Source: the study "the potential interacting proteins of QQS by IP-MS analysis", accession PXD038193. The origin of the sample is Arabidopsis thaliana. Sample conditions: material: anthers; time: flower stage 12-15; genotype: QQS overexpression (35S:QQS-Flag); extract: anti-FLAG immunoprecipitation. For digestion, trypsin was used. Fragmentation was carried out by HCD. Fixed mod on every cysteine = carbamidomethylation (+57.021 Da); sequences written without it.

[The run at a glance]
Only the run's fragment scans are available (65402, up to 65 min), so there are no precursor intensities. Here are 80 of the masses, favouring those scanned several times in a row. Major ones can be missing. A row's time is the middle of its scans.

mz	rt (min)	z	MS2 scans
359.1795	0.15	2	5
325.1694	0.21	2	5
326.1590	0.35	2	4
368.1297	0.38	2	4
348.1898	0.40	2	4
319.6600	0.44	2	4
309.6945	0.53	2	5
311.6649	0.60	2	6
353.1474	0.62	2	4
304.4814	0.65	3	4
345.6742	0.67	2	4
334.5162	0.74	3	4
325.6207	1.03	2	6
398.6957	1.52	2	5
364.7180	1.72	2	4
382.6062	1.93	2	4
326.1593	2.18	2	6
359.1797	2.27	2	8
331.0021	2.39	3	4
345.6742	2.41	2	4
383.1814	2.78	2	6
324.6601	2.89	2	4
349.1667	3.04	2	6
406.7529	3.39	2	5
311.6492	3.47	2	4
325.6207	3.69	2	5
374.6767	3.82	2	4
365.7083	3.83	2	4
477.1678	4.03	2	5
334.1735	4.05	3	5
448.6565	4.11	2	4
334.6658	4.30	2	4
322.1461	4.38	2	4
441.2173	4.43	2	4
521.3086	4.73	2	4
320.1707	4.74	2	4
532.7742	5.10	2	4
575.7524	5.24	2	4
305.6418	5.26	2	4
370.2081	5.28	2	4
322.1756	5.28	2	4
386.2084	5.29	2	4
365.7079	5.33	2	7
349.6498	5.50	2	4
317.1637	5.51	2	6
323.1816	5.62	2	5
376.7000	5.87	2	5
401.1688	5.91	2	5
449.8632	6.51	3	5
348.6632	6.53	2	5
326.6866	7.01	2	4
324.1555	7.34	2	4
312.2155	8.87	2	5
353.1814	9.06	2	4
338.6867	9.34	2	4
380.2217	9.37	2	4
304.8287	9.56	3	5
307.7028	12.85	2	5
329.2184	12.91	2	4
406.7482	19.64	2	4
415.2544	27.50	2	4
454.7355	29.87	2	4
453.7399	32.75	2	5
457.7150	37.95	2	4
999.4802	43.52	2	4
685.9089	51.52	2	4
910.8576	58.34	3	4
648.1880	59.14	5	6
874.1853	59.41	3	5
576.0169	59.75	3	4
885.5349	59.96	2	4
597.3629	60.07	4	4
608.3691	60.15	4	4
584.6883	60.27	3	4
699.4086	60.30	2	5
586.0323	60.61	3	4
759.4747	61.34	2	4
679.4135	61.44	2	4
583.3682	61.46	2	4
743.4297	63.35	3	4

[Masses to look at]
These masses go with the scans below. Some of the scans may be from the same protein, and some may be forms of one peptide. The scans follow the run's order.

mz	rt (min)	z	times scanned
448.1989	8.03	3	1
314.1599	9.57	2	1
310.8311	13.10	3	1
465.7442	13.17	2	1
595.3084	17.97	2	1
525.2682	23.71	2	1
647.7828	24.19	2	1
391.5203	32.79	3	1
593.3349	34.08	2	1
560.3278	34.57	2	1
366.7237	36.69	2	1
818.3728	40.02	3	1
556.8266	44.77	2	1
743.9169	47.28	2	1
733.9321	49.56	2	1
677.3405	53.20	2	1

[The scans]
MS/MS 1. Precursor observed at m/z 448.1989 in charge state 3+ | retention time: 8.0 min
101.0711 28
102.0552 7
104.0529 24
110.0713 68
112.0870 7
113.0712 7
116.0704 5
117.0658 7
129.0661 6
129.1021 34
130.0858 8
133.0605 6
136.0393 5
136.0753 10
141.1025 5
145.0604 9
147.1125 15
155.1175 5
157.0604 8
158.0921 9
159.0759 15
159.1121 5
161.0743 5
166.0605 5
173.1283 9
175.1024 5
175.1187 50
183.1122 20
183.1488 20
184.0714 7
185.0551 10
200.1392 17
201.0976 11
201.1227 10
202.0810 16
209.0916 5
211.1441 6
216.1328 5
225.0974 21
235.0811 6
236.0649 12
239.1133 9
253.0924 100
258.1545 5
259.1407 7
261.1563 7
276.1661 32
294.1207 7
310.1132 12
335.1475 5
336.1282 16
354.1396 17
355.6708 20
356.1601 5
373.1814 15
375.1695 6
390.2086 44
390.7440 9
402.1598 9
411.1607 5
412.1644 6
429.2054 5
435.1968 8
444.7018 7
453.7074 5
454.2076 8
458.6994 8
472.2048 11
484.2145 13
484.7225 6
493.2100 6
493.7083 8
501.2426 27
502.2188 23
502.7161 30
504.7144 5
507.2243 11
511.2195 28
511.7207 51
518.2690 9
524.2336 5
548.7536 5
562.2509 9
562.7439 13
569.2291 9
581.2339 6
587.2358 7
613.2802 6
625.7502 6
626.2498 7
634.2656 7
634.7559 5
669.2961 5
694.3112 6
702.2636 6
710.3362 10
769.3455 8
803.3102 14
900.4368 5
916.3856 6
ID: SNQPLTDDHCR
Est. probability: 99%
Alternative assignments: none
Source protein: Mitogen-activated protein kinase 4 (MPK4, Q39024)
Ions assigned: Imm-Q (101.0711) | Imm-H (110.0713) | Imm-R-NH3 (112.0870) | y1-NH3+ (158.0921) | y1+ (175.1187) | b2-H2O+ (184.0714) | b2-NH3+ (185.0551) | b2+ (202.0810) | y4++ (294.1207) | y2+ (335.1475) | y6++ (402.1598) | y7++ (458.6994) | y3+ (472.2048) | b9++ (504.7144) | y8++ (507.2243) | y9-H2O++ (562.2509) | y9-NH3++ (562.7439) | y4-H2O+ (569.2291) | y4+ (587.2358) | y5+ (702.2636) | y6+ (803.3102) | y7+ (916.3856)

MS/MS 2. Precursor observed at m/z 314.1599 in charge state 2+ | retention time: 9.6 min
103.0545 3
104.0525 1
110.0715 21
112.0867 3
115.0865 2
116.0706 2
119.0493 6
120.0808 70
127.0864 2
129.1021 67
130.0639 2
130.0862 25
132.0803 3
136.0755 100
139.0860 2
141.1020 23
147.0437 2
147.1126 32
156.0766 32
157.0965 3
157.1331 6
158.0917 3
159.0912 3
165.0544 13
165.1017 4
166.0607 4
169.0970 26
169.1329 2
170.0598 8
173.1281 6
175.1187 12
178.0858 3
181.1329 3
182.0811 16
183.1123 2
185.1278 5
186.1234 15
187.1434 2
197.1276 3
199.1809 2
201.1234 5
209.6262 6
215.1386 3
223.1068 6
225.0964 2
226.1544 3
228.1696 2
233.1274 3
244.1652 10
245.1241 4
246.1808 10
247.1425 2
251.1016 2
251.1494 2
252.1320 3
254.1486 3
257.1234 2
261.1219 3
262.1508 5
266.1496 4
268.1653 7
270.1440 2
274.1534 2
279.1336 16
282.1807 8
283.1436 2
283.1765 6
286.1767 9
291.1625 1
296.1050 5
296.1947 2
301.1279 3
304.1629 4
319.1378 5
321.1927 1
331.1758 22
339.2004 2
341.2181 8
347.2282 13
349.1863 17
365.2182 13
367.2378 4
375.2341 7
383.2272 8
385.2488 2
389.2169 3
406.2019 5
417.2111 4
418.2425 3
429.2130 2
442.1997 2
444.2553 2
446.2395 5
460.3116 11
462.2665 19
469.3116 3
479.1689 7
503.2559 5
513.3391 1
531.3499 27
ID: none found

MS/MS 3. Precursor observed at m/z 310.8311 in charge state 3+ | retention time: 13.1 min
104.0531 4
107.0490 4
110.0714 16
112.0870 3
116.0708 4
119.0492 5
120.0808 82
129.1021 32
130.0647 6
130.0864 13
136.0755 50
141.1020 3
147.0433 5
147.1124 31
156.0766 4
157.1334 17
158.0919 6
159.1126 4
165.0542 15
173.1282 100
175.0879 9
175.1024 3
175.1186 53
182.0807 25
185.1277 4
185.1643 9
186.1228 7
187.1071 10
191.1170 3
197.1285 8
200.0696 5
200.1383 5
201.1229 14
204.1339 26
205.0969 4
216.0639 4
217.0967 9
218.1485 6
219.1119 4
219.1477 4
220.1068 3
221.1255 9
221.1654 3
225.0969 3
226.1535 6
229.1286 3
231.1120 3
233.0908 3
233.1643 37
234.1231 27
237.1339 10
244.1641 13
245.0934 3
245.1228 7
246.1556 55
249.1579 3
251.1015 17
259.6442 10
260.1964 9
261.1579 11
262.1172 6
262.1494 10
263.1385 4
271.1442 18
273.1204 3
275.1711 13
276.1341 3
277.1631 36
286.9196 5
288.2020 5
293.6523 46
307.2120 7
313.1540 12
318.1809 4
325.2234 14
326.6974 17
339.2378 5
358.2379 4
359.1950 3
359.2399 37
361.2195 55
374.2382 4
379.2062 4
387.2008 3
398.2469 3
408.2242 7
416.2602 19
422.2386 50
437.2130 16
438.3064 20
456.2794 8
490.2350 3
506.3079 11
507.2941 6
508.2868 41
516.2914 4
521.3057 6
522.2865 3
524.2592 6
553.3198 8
ID: DYVHQLR
Est. probability: 99%
Alternative assignments: none
Source protein: Mitogen-activated protein kinase 4 (MPK4, Q39024) (or a close relative)
Ions assigned: Imm-H (110.0714) | Imm-R-NH3 (112.0870) | Imm-Y (136.0755) | y1-NH3+ (158.0919) | y1+ (175.1186) | a2+ (251.1015) | y4++ (277.1631) | y2+ (288.2020) | y5-NH3++ (318.1809) | y5++ (326.6974) | y3-H2O+ (398.2469) | y6++ (408.2242) | y3+ (416.2602) | y4+ (553.3198)

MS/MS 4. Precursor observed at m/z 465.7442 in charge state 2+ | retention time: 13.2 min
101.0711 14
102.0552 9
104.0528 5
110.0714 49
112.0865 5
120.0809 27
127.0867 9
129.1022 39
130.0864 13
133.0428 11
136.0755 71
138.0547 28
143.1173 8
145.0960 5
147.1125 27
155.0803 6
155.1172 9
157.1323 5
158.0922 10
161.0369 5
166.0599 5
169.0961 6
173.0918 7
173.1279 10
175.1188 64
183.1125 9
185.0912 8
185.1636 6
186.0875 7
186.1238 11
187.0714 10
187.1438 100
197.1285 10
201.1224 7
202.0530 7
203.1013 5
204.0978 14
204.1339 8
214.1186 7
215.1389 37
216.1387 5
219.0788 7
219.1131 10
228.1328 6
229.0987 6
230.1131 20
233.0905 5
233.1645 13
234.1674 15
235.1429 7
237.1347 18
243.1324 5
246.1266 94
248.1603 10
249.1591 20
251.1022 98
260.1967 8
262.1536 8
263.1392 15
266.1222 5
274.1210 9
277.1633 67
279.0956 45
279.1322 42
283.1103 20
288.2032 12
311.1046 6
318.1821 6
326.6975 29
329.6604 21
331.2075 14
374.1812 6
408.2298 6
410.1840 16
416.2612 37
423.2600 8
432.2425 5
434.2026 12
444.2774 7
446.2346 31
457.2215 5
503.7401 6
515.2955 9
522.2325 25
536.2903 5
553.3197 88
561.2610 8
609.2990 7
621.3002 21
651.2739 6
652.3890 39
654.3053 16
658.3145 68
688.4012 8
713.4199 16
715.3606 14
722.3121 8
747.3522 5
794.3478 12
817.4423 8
Same neutral mass as scan 3, at another charge and at about the same time. The peaks in common include scan 3's y1+, y2+, y3+, y4+, y4++, y5++ and y6++.
ID: DYVHQLR
Est. probability: 99%
Alternative assignments: none
Source protein: Mitogen-activated protein kinase 4 (MPK4, Q39024) (or a close relative)
Ions assigned: Imm-Q (101.0711) | Imm-H (110.0714) | Imm-R-NH3 (112.0865) | Imm-Y (136.0755) | y1-NH3+ (158.0922) | y1+ (175.1188) | a2+ (251.1022) | y4++ (277.1633) | b2+ (279.0956) | y2+ (288.2032) | y5-NH3++ (318.1821) | y5++ (326.6975) | y6++ (408.2298) | y3+ (416.2612) | y4-NH3+ (536.2903) | y4+ (553.3197) | y5+ (652.3890)

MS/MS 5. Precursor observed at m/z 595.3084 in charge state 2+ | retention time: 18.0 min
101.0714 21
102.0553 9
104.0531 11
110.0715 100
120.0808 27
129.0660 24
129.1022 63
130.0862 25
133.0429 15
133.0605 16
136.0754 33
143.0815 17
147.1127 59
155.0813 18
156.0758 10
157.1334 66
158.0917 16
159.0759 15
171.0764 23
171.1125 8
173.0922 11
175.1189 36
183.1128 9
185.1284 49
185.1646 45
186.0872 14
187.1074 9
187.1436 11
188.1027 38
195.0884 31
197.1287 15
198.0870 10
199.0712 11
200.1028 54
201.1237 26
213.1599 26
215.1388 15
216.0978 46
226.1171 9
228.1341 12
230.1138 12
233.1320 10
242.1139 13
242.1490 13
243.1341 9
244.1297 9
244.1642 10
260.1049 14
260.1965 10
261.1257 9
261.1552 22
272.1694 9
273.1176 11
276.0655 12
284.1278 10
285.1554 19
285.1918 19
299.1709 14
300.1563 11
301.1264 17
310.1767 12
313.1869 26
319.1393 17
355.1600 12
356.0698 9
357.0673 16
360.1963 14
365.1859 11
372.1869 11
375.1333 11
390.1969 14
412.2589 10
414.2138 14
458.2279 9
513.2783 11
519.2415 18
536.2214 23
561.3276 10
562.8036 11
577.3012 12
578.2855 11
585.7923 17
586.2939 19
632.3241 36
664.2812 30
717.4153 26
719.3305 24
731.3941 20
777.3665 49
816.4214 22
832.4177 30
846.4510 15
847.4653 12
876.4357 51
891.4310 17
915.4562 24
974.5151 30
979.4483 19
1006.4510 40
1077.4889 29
ID: NTGAEGVETALK
Est. probability: 90%
Alternative assignments: none
Source protein: Ornithine aminotransferase, mitochondrial (DELTA-OAT, Q9FNK4)
Ions assigned: Imm-E (102.0553) | y1-H2O+ (129.1022) | y1-NH3+ (130.0862) | y1+ (147.1127) | a2+ (188.1027) | b2-H2O+ (198.0870) | b2-NH3+ (199.0712) | b2+ (216.0978) | y2+ (260.1965) | b3+ (273.1176) | y5+ (561.3276) | y7+ (717.4153) | y8+ (846.4510) | y10+ (974.5151)
Likely also present: GAAIVLQSNCR (2+), giving b2+ (129.0660) | y1+ (175.1189) | b3+ (200.1028) | b4+ (313.1869) | y4+ (536.2214) | y5+ (664.2812) | y6+ (777.3665) | y7+ (876.4357)

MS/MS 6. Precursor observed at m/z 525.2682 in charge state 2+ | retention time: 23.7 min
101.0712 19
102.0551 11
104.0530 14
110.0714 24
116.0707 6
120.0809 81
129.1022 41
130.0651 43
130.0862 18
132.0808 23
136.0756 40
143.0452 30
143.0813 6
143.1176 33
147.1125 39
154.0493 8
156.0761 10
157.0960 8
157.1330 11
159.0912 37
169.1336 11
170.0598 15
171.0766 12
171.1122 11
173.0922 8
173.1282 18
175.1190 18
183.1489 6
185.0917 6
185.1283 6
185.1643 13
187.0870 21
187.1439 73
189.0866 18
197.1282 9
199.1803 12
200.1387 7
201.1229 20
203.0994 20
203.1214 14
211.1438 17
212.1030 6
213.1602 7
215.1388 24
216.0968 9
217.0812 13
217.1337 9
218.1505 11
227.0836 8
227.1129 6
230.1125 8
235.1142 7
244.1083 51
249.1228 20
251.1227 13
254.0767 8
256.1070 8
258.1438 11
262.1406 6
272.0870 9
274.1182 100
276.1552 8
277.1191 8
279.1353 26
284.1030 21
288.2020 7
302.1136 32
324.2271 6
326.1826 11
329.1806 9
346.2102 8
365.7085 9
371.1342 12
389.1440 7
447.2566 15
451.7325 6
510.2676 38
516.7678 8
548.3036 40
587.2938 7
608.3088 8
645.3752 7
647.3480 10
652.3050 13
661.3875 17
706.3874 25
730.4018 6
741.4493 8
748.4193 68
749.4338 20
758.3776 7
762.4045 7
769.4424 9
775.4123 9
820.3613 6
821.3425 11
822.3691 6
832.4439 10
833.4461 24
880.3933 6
ID: DWSITTQAK
Est. probability: 99%
Alternative assignments: none
Source protein: Proline-tRNA ligase (DUF1680) (At5g12950, Q9LXU4)
Ions assigned: Imm-Q (101.0712) | y1-H2O+ (129.1022) | y1-NH3+ (130.0862) | y1+ (147.1125) | Imm-W (159.0912) | y2-H2O+ (200.1387) | y2-NH3+ (201.1229) | y2+ (218.1505) | a2+ (274.1182) | b2-H2O+ (284.1030) | b2+ (302.1136) | y3-NH3+ (329.1806) | y3+ (346.2102) | y7-H2O++ (365.7085) | b3-H2O+ (371.1342) | b3+ (389.1440) | y4+ (447.2566) | y5+ (548.3036) | y6+ (661.3875) | y7-H2O+ (730.4018) | y7+ (748.4193)

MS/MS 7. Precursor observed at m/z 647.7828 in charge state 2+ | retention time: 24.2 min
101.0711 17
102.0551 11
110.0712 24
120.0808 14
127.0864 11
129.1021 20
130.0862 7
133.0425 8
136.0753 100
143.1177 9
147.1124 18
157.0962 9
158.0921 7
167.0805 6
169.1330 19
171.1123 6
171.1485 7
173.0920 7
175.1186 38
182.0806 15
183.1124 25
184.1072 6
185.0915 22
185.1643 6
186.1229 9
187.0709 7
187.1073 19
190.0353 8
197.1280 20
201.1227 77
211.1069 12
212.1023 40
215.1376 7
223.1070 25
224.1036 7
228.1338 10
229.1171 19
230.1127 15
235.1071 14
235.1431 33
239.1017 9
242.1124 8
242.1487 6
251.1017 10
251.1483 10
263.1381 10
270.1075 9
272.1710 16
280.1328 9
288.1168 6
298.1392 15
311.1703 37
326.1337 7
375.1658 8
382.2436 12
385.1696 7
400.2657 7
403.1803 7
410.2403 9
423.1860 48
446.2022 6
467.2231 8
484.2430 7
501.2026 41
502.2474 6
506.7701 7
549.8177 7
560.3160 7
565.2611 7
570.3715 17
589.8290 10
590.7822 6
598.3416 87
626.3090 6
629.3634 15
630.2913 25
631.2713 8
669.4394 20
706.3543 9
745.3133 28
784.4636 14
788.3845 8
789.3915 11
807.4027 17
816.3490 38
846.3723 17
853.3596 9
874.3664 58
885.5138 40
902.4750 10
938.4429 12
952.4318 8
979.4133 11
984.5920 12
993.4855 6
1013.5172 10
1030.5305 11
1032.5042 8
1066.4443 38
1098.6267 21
ID: EVSYADYYER
Est. probability: 99%
Alternative assignments: none
Source protein: Proline-tRNA ligase (DUF1680) (At5g12950, Q9LXU4)
Ions assigned: a1+ (102.0551) | Imm-Y (136.0753) | y1-NH3+ (158.0921) | y1+ (175.1186) | a2+ (201.1227) | b2-H2O+ (211.1069) | b2+ (229.1171) | b3-H2O+ (298.1392) | y3+ (467.2231) | y4+ (630.2913) | y5+ (745.3133) | y6+ (816.3490) | y7+ (979.4133) | y8+ (1066.4443)

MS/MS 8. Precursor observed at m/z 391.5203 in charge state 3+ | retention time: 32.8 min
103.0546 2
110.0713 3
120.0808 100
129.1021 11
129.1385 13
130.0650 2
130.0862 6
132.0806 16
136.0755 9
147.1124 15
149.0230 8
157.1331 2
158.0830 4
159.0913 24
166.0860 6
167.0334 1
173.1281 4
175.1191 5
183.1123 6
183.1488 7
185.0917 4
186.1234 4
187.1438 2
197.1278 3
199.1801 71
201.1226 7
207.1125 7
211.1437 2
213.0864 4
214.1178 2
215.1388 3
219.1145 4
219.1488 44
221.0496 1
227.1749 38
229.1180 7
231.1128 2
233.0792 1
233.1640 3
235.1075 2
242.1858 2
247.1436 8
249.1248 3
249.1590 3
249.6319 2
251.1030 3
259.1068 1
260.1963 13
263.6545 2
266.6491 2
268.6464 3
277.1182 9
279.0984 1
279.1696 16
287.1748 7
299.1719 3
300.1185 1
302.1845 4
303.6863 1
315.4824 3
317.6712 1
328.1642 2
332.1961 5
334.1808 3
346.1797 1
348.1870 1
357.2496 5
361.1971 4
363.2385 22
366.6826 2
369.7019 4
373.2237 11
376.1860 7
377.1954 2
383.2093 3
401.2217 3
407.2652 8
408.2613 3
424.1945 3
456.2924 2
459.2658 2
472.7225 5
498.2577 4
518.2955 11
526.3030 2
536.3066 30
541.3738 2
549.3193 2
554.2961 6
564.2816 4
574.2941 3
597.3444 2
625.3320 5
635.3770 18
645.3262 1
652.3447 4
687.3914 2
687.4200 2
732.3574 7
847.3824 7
ID: LDPDSFHWR
Est. probability: 99%
Alternative assignments: none
Source protein: Proline-tRNA ligase (DUF1680) (At5g12950, Q9LXU4)
Ions assigned: Imm-H (110.0713) | Imm-F (120.0808) | Imm-W (159.0913) | y1+ (175.1191) | a2+ (201.1226) | b2+ (229.1180) | y3++ (249.6319) | internal-PDS (300.1185) | y7+++ (315.4824) | y2+ (361.1971) | y5++ (366.6826) | y6++ (424.1945) | y7++ (472.7225) | y3+ (498.2577) | y4+ (645.3262) | y5+ (732.3574) | y6+ (847.3824)

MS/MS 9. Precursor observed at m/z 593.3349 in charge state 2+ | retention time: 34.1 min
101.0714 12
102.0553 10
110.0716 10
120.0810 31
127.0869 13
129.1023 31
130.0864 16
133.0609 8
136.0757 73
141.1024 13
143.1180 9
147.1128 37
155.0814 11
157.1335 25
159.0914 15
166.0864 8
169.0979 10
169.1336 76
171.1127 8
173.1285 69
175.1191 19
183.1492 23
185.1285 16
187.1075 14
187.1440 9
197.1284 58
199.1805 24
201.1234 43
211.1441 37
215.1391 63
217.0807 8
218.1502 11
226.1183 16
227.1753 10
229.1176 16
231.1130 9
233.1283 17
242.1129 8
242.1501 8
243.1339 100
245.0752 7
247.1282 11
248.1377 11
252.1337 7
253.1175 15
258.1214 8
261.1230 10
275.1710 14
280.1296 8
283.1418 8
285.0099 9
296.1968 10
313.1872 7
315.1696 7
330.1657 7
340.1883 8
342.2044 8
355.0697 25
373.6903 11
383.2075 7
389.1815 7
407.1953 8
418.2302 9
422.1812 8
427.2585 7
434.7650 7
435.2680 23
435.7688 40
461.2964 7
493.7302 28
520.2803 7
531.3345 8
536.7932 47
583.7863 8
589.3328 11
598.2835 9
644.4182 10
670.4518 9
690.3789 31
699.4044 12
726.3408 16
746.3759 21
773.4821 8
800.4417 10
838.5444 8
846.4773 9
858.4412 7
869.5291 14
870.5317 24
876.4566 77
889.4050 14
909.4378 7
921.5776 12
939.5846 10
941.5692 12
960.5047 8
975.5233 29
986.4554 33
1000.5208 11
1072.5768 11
ID: IPVWTNSIGAK
Est. probability: 99%
Alternative assignments: none
Source protein: Proline-tRNA ligase (DUF1680) (At5g12950, Q9LXU4)
Ions assigned: y1-H2O+ (129.1023) | y1-NH3+ (130.0864) | y1+ (147.1128) | Imm-W (159.0914) | a2+ (183.1492) | y2-NH3+ (201.1234) | b2+ (211.1441) | y2+ (218.1502) | internal-IGA (242.1501) | y3+ (275.1710) | internal-PVW (383.2075) | y10++ (536.7932) | y6+ (589.3328) | y7+ (690.3789) | y8-H2O+ (858.4412) | y8+ (876.4566) | y9+ (975.5233) | y10+ (1072.5768)
Likely also present: QFYPEIMEK (2+), giving y3+ (407.1953) | y4+ (520.2803) | y6+ (746.3759) | y7+ (909.4378)

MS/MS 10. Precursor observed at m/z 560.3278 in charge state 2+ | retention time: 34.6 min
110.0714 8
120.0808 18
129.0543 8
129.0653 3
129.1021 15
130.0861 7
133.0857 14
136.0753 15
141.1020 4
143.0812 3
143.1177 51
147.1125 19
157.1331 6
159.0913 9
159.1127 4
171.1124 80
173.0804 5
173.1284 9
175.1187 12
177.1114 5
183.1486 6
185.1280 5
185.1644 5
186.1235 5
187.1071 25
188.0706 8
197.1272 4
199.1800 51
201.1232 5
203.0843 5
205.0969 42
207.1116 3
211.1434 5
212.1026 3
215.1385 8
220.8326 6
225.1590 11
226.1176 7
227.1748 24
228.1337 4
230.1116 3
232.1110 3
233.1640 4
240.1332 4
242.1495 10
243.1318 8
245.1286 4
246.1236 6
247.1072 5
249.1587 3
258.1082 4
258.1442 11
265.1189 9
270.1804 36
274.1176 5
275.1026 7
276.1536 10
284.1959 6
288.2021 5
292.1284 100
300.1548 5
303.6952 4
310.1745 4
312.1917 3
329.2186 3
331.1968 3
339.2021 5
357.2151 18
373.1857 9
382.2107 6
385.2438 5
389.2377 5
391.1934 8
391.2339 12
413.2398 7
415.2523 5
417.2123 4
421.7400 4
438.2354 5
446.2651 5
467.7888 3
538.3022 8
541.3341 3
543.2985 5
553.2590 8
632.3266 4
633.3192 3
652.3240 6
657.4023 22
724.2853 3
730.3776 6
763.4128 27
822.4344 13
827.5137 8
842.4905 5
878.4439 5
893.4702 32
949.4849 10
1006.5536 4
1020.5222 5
ID: ILAGLVDQYK
Est. probability: 90%
Alternative assignments: none
Source protein: Proline-tRNA ligase (DUF1680) (At5g12950, Q9LXU4)
Ions assigned: y1-H2O+ (129.1021) | y1-NH3+ (130.0861) | Imm-Y (136.0753) | y1+ (147.1125) | a2+ (199.1800) | b2+ (227.1748) | y2+ (310.1745) | y3+ (438.2354) | y4+ (553.2590) | y5+ (652.3240) | y7+ (822.4344) | y8+ (893.4702) | y9+ (1006.5536)
Likely also present: VAADPQFPFK (2+), giving b2+ (171.1124) | b3+ (242.1495) | y3+ (391.2339) | y4+ (538.3022) | y6+ (763.4128) | y7+ (878.4439)

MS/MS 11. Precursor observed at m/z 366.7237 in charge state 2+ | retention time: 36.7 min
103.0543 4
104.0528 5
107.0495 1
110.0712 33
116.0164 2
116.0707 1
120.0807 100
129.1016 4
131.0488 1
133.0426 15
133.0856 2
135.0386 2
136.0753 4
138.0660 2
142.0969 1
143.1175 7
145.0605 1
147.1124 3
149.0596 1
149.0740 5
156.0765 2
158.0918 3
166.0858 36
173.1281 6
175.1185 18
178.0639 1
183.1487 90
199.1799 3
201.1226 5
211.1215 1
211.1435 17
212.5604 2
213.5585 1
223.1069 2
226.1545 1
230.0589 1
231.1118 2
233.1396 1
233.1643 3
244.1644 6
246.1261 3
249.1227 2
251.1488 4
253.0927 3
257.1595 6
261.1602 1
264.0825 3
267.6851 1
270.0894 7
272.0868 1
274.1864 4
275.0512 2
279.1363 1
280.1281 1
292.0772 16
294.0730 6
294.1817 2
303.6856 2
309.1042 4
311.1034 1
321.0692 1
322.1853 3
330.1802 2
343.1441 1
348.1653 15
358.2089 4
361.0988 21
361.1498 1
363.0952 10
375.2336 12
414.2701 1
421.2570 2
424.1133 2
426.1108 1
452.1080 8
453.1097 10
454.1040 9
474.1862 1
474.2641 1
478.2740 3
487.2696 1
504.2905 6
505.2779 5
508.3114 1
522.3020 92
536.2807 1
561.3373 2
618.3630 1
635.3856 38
ID: LGSVSLR at M+1
Est. probability: 45%
Alternative assignments: other [55%]
Source protein: Proline-tRNA ligase (DUF1680) (At5g12950, Q9LXU4), if the peptide is right
Ions assigned: a2+ (143.1175) | y1-NH3+ (158.0918) | y1+ (175.1185) | y3-NH3+ (358.2089) | y3+ (375.2336) | y5+ (561.3373) | y6+ (618.3630)

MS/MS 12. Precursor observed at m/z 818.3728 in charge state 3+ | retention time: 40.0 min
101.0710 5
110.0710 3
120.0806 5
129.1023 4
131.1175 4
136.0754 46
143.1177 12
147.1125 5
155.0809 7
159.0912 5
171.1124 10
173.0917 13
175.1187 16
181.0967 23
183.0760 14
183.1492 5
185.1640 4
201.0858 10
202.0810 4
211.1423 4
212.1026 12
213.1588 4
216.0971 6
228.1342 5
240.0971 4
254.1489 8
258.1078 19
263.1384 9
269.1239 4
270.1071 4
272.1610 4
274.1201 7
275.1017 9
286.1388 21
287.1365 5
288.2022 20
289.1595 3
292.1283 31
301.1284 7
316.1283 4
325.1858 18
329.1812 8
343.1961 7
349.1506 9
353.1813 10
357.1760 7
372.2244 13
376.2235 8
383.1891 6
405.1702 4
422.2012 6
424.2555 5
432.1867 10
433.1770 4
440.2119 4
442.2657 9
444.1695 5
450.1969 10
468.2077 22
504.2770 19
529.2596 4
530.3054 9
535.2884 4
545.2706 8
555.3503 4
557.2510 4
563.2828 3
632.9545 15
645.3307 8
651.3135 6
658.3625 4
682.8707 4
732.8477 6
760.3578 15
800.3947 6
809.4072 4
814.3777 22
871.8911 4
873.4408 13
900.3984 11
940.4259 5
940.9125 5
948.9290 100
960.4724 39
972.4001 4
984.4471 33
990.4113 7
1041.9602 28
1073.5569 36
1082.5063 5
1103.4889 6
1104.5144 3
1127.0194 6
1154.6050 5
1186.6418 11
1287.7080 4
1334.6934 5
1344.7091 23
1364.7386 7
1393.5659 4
ID: EAGLDAPGDYYGGWERPDSELR
Est. probability: 99%
Alternative assignments: none
Source protein: Proline-tRNA ligase (DUF1680) (At5g12950, Q9LXU4)
Ions assigned: Imm-Y (136.0754) | Imm-W (159.0912) | a2+ (173.0917) | y1+ (175.1187) | b2-H2O+ (183.0760) | b2+ (201.0858) | b3-H2O+ (240.0971) | b3+ (258.1078) | internal-PGD (270.1071) | internal-GLD (286.1388) | y2+ (288.2022) | internal-GGW (301.1284) | b4-H2O+ (353.1813) | internal-AGLD (357.1760) | b5-H2O+ (468.2077) | y4+ (504.2770) | a6+ (529.2596) | b6+ (557.2510) | y11++ (651.3135) | y12++ (732.8477) | y13++ (814.3777) | y14++ (871.8911) | y15++ (900.3984) | y16++ (948.9290) | y17++ (984.4471) | y18++ (1041.9602) | y20++ (1127.0194)
Likely also present: YQGTILSIDDNLQR (2+), giving b2+ (292.1283) | b3+ (349.1506) | b4+ (450.1969) | y4+ (530.3054) | b5+ (563.2828) | y5+ (645.3307) | y6+ (760.3578) | y7+ (873.4408) | y8+ (960.4724) | y9+ (1073.5569) | y10+ (1186.6418) | y12+ (1344.7091)

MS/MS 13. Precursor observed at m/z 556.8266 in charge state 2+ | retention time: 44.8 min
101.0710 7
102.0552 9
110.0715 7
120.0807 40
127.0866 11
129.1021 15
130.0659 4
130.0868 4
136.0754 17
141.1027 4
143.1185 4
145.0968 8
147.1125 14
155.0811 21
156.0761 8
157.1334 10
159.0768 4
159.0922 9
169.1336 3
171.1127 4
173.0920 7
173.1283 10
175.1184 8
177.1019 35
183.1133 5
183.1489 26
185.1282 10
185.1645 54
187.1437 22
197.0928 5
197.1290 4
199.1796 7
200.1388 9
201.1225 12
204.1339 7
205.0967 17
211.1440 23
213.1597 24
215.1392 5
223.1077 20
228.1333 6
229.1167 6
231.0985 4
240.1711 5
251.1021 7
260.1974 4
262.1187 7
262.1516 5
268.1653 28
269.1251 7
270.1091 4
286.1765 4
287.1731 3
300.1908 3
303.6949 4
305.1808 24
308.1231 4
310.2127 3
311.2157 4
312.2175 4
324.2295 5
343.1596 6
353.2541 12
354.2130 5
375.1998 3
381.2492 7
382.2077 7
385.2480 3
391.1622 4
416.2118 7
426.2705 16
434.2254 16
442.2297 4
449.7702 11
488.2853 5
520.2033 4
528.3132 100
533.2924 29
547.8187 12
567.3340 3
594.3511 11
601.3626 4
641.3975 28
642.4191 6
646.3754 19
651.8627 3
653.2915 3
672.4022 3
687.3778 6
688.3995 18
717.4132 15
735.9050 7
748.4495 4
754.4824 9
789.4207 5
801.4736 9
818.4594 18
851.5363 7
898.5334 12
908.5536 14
ID: GFGPLLPGNLK
Est. probability: 99%
Alternative assignments: none
Source protein: Ornithine aminotransferase, mitochondrial (DELTA-OAT, Q9FNK4)
Ions assigned: Imm-F (120.0807) | y1-H2O+ (129.1021) | y1-NH3+ (130.0868) | y1+ (147.1125) | a2+ (177.1019) | b2+ (205.0967) | y2+ (260.1974) | b3+ (262.1187) | internal-GPL (268.1653) | internal-PGN (269.1251) | internal-PLL (324.2295) | internal-GPLL (381.2492) | internal-LPGN (382.2077) | y8++ (426.2705) | y5+ (528.3132) | precursor-H2O++ (547.8187) | b6-H2O+ (567.3340) | y6+ (641.3975) | y7+ (754.4824) | y8+ (851.5363) | y9+ (908.5536)

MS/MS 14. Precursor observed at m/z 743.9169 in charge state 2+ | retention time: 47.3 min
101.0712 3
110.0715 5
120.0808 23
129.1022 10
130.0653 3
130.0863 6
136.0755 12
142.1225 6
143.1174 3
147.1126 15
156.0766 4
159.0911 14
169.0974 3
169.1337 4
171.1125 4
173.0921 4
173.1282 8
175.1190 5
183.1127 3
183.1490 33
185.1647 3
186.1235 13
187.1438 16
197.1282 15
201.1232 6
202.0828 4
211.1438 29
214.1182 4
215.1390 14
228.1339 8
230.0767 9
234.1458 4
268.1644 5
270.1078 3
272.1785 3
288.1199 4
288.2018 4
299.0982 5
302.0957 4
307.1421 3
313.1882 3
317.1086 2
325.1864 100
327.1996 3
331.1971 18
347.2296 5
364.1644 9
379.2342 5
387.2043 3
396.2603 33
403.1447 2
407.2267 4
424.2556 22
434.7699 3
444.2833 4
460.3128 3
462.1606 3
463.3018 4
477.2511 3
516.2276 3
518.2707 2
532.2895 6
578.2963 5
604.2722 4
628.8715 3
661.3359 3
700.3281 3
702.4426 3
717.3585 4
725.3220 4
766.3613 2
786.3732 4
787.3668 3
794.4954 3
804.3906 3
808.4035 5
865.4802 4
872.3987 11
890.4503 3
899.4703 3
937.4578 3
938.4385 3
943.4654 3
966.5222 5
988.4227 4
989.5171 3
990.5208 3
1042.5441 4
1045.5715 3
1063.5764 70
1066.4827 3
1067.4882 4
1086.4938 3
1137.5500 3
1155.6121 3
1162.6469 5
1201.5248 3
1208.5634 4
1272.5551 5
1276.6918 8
ID: PLNVPTSGNFLSIK
Est. probability: 99%
Alternative assignments: none
Source protein: Proline-tRNA ligase (DUF1680) (At5g12950, Q9LXU4)
Ions assigned: Imm-F (120.0808) | y1-H2O+ (129.1022) | y1-NH3+ (130.0863) | y1+ (147.1126) | internal-VP-CO (169.1337) | internal-LS-CO (173.1282) | internal-LS-H2O (183.1127) | a2+ (183.1490) | internal-NV-CO (186.1235) | internal-VP (197.1282) | internal-LS (201.1232) | b2+ (211.1438) | internal-NV (214.1182) | internal-LN (228.1339) | b3+ (325.1864) | internal-LNV (327.1996) | y3+ (347.2296) | a4+ (396.2603) | b4-NH3+ (407.2267) | b4+ (424.2556) | y4+ (460.3128) | y10++ (532.2895) | internal-PTSGNF (604.2722) | y8+ (865.4802) | y9+ (966.5222) | y10-H2O+ (1045.5715) | y10+ (1063.5764) | y11+ (1162.6469) | y12+ (1276.6918)

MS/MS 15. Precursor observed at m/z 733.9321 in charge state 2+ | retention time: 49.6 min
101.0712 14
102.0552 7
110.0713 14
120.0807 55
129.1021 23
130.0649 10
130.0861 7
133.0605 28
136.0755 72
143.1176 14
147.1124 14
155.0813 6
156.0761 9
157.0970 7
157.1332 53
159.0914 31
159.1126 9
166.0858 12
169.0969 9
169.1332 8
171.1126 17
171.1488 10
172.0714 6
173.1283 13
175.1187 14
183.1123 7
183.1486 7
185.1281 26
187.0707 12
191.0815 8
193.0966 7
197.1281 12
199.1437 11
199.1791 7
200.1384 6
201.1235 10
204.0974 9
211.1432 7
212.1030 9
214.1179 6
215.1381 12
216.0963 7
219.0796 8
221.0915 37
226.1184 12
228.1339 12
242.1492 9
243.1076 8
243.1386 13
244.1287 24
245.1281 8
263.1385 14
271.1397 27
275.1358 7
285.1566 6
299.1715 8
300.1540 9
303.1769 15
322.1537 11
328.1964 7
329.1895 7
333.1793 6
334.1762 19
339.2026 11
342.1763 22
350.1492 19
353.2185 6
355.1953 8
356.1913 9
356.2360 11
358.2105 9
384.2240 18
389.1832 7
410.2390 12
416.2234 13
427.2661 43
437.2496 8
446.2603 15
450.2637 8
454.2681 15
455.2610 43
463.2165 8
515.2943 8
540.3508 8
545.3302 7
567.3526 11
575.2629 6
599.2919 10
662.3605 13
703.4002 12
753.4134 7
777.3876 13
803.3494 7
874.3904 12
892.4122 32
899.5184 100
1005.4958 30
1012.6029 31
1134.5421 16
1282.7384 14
ID: ALGGGVIPVSAVLADK
Est. probability: 99%
Alternative assignments: none
Source protein: Ornithine aminotransferase, mitochondrial (DELTA-OAT, Q9FNK4)
Ions assigned: y1-H2O+ (129.1021) | y1-NH3+ (130.0861) | y1+ (147.1124) | a2+ (157.1332) | internal-GGG (172.0714) | b2+ (185.1281) | internal-GGV (214.1179) | internal-LGG (228.1339) | b3+ (242.1492) | y2-H2O+ (244.1287) | internal-GGGV (271.1397) | internal-LGGG (285.1566) | b4+ (299.1715) | internal-LAD (300.1540) | a5+ (328.1964) | y3+ (333.1793) | internal-PVSA (355.1953) | b5+ (356.1913) | a6+ (427.2661) | b6-H2O+ (437.2496) | y4+ (446.2603) | y9++ (450.2637) | internal-PVSAV (454.2681) | b6+ (455.2610) | y5+ (545.3302) | internal-PVSAVL (567.3526) | y7+ (703.4002) | y9+ (899.5184) | y10+ (1012.6029) | y14+ (1282.7384)

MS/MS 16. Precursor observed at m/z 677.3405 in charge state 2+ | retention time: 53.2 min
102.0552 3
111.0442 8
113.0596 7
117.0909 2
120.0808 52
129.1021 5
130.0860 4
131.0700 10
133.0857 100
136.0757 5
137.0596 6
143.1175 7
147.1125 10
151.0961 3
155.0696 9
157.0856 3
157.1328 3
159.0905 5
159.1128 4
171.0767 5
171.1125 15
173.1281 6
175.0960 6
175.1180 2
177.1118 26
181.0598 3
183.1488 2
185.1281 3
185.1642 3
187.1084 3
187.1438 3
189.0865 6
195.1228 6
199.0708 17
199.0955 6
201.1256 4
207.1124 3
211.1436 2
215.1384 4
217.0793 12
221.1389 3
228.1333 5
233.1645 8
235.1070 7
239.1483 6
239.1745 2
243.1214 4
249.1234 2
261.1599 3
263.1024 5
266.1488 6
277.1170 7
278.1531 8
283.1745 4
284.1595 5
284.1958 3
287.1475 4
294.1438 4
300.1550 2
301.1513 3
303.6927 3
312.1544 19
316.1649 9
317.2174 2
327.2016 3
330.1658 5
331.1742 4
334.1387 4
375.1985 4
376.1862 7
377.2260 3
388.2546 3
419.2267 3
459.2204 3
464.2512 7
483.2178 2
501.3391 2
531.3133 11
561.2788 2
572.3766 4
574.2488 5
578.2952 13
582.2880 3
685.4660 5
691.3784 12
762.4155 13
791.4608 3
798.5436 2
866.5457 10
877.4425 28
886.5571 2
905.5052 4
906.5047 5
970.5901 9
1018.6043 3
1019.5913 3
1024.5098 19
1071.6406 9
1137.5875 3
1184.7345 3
ID: ESLFDAINSVMK
Est. probability: 99%
Alternative assignments: none
Source protein: UDP-glycosyltransferase 79B2 (UGT79B2, Q9T080)
Ions assigned: a1+ (102.0552) | Imm-F (120.0808) | y1-H2O+ (129.1021) | y1-NH3+ (130.0860) | y1+ (147.1125) | a2+ (189.0865) | b2-H2O+ (199.0708) | b2+ (217.0793) | y2+ (278.1531) | internal-DAI (300.1550) | internal-NSV (301.1513) | b3-H2O+ (312.1544) | b3+ (330.1658) | internal-FDA (334.1387) | internal-LFD (376.1862) | b4-H2O+ (459.2204) | y4+ (464.2512) | b5-H2O+ (574.2488) | y5+ (578.2952) | y6+ (691.3784) | y7+ (762.4155) | y8+ (877.4425) | y9+ (1024.5098) | y10+ (1137.5875)
Likely also present: VALTGDIIALAGLK (2+), giving b2+ (171.1125) | b3+ (284.1958) | y3+ (317.2174) | y4+ (388.2546) | y5+ (501.3391) | y6+ (572.3766) | y8+ (798.5436) | y10+ (970.5901) | y11+ (1071.6406)

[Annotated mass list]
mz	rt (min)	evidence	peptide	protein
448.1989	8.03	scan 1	SNQPLTDDHCR	MPK4
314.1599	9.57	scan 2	unassigned	-
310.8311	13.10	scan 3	DYVHQLR	MPK4 (or a close relative)
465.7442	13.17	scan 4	DYVHQLR	MPK4 (or a close relative)
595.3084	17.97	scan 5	NTGAEGVETALK	DELTA-OAT
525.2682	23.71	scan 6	DWSITTQAK	Proline-tRNA ligase (DUF1680) (Q9LXU4)
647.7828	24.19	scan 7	EVSYADYYER	Proline-tRNA ligase (DUF1680) (Q9LXU4)
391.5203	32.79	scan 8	LDPDSFHWR	Proline-tRNA ligase (DUF1680) (Q9LXU4)
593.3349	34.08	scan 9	IPVWTNSIGAK	Proline-tRNA ligase (DUF1680) (Q9LXU4)
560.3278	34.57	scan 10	ILAGLVDQYK	Proline-tRNA ligase (DUF1680) (Q9LXU4)
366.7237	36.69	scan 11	LGSVSLR at M+1 (only a guess)	Proline-tRNA ligase (DUF1680) (Q9LXU4), if the peptide is right
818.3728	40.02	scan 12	EAGLDAPGDYYGGWERPDSELR	Proline-tRNA ligase (DUF1680) (Q9LXU4)
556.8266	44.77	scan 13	GFGPLLPGNLK	DELTA-OAT
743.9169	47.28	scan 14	PLNVPTSGNFLSIK	Proline-tRNA ligase (DUF1680) (Q9LXU4)
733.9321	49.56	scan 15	ALGGGVIPVSAVLADK	DELTA-OAT
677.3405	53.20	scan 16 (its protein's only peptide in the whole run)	ESLFDAINSVMK	UGT79B2 (rests on one peptide)

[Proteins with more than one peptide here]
- Scans 1, 3 and 4: 2 peptides of Mitogen-activated protein kinase 4 (MPK4, Q39024). These scans cover residues 137-147 and 248-254 of its 376 residues. 1 of the peptides could also come from a close relative.
- Scans 5, 13 and 15: 3 peptides of Ornithine aminotransferase, mitochondrial (DELTA-OAT, Q9FNK4). These scans cover residues 140-151, 196-206 and 295-310 of its 475 residues.
- Scans 6, 7, 8, 9, 10, 12 and 14: 7 peptides of Proline-tRNA ligase (DUF1680) (At5g12950, Q9LXU4). These scans cover residues 114-122, 146-167, 240-249, 424-433, 562-572, 579-592 and 641-649 of its 861 residues. Scan 11 may belong here too.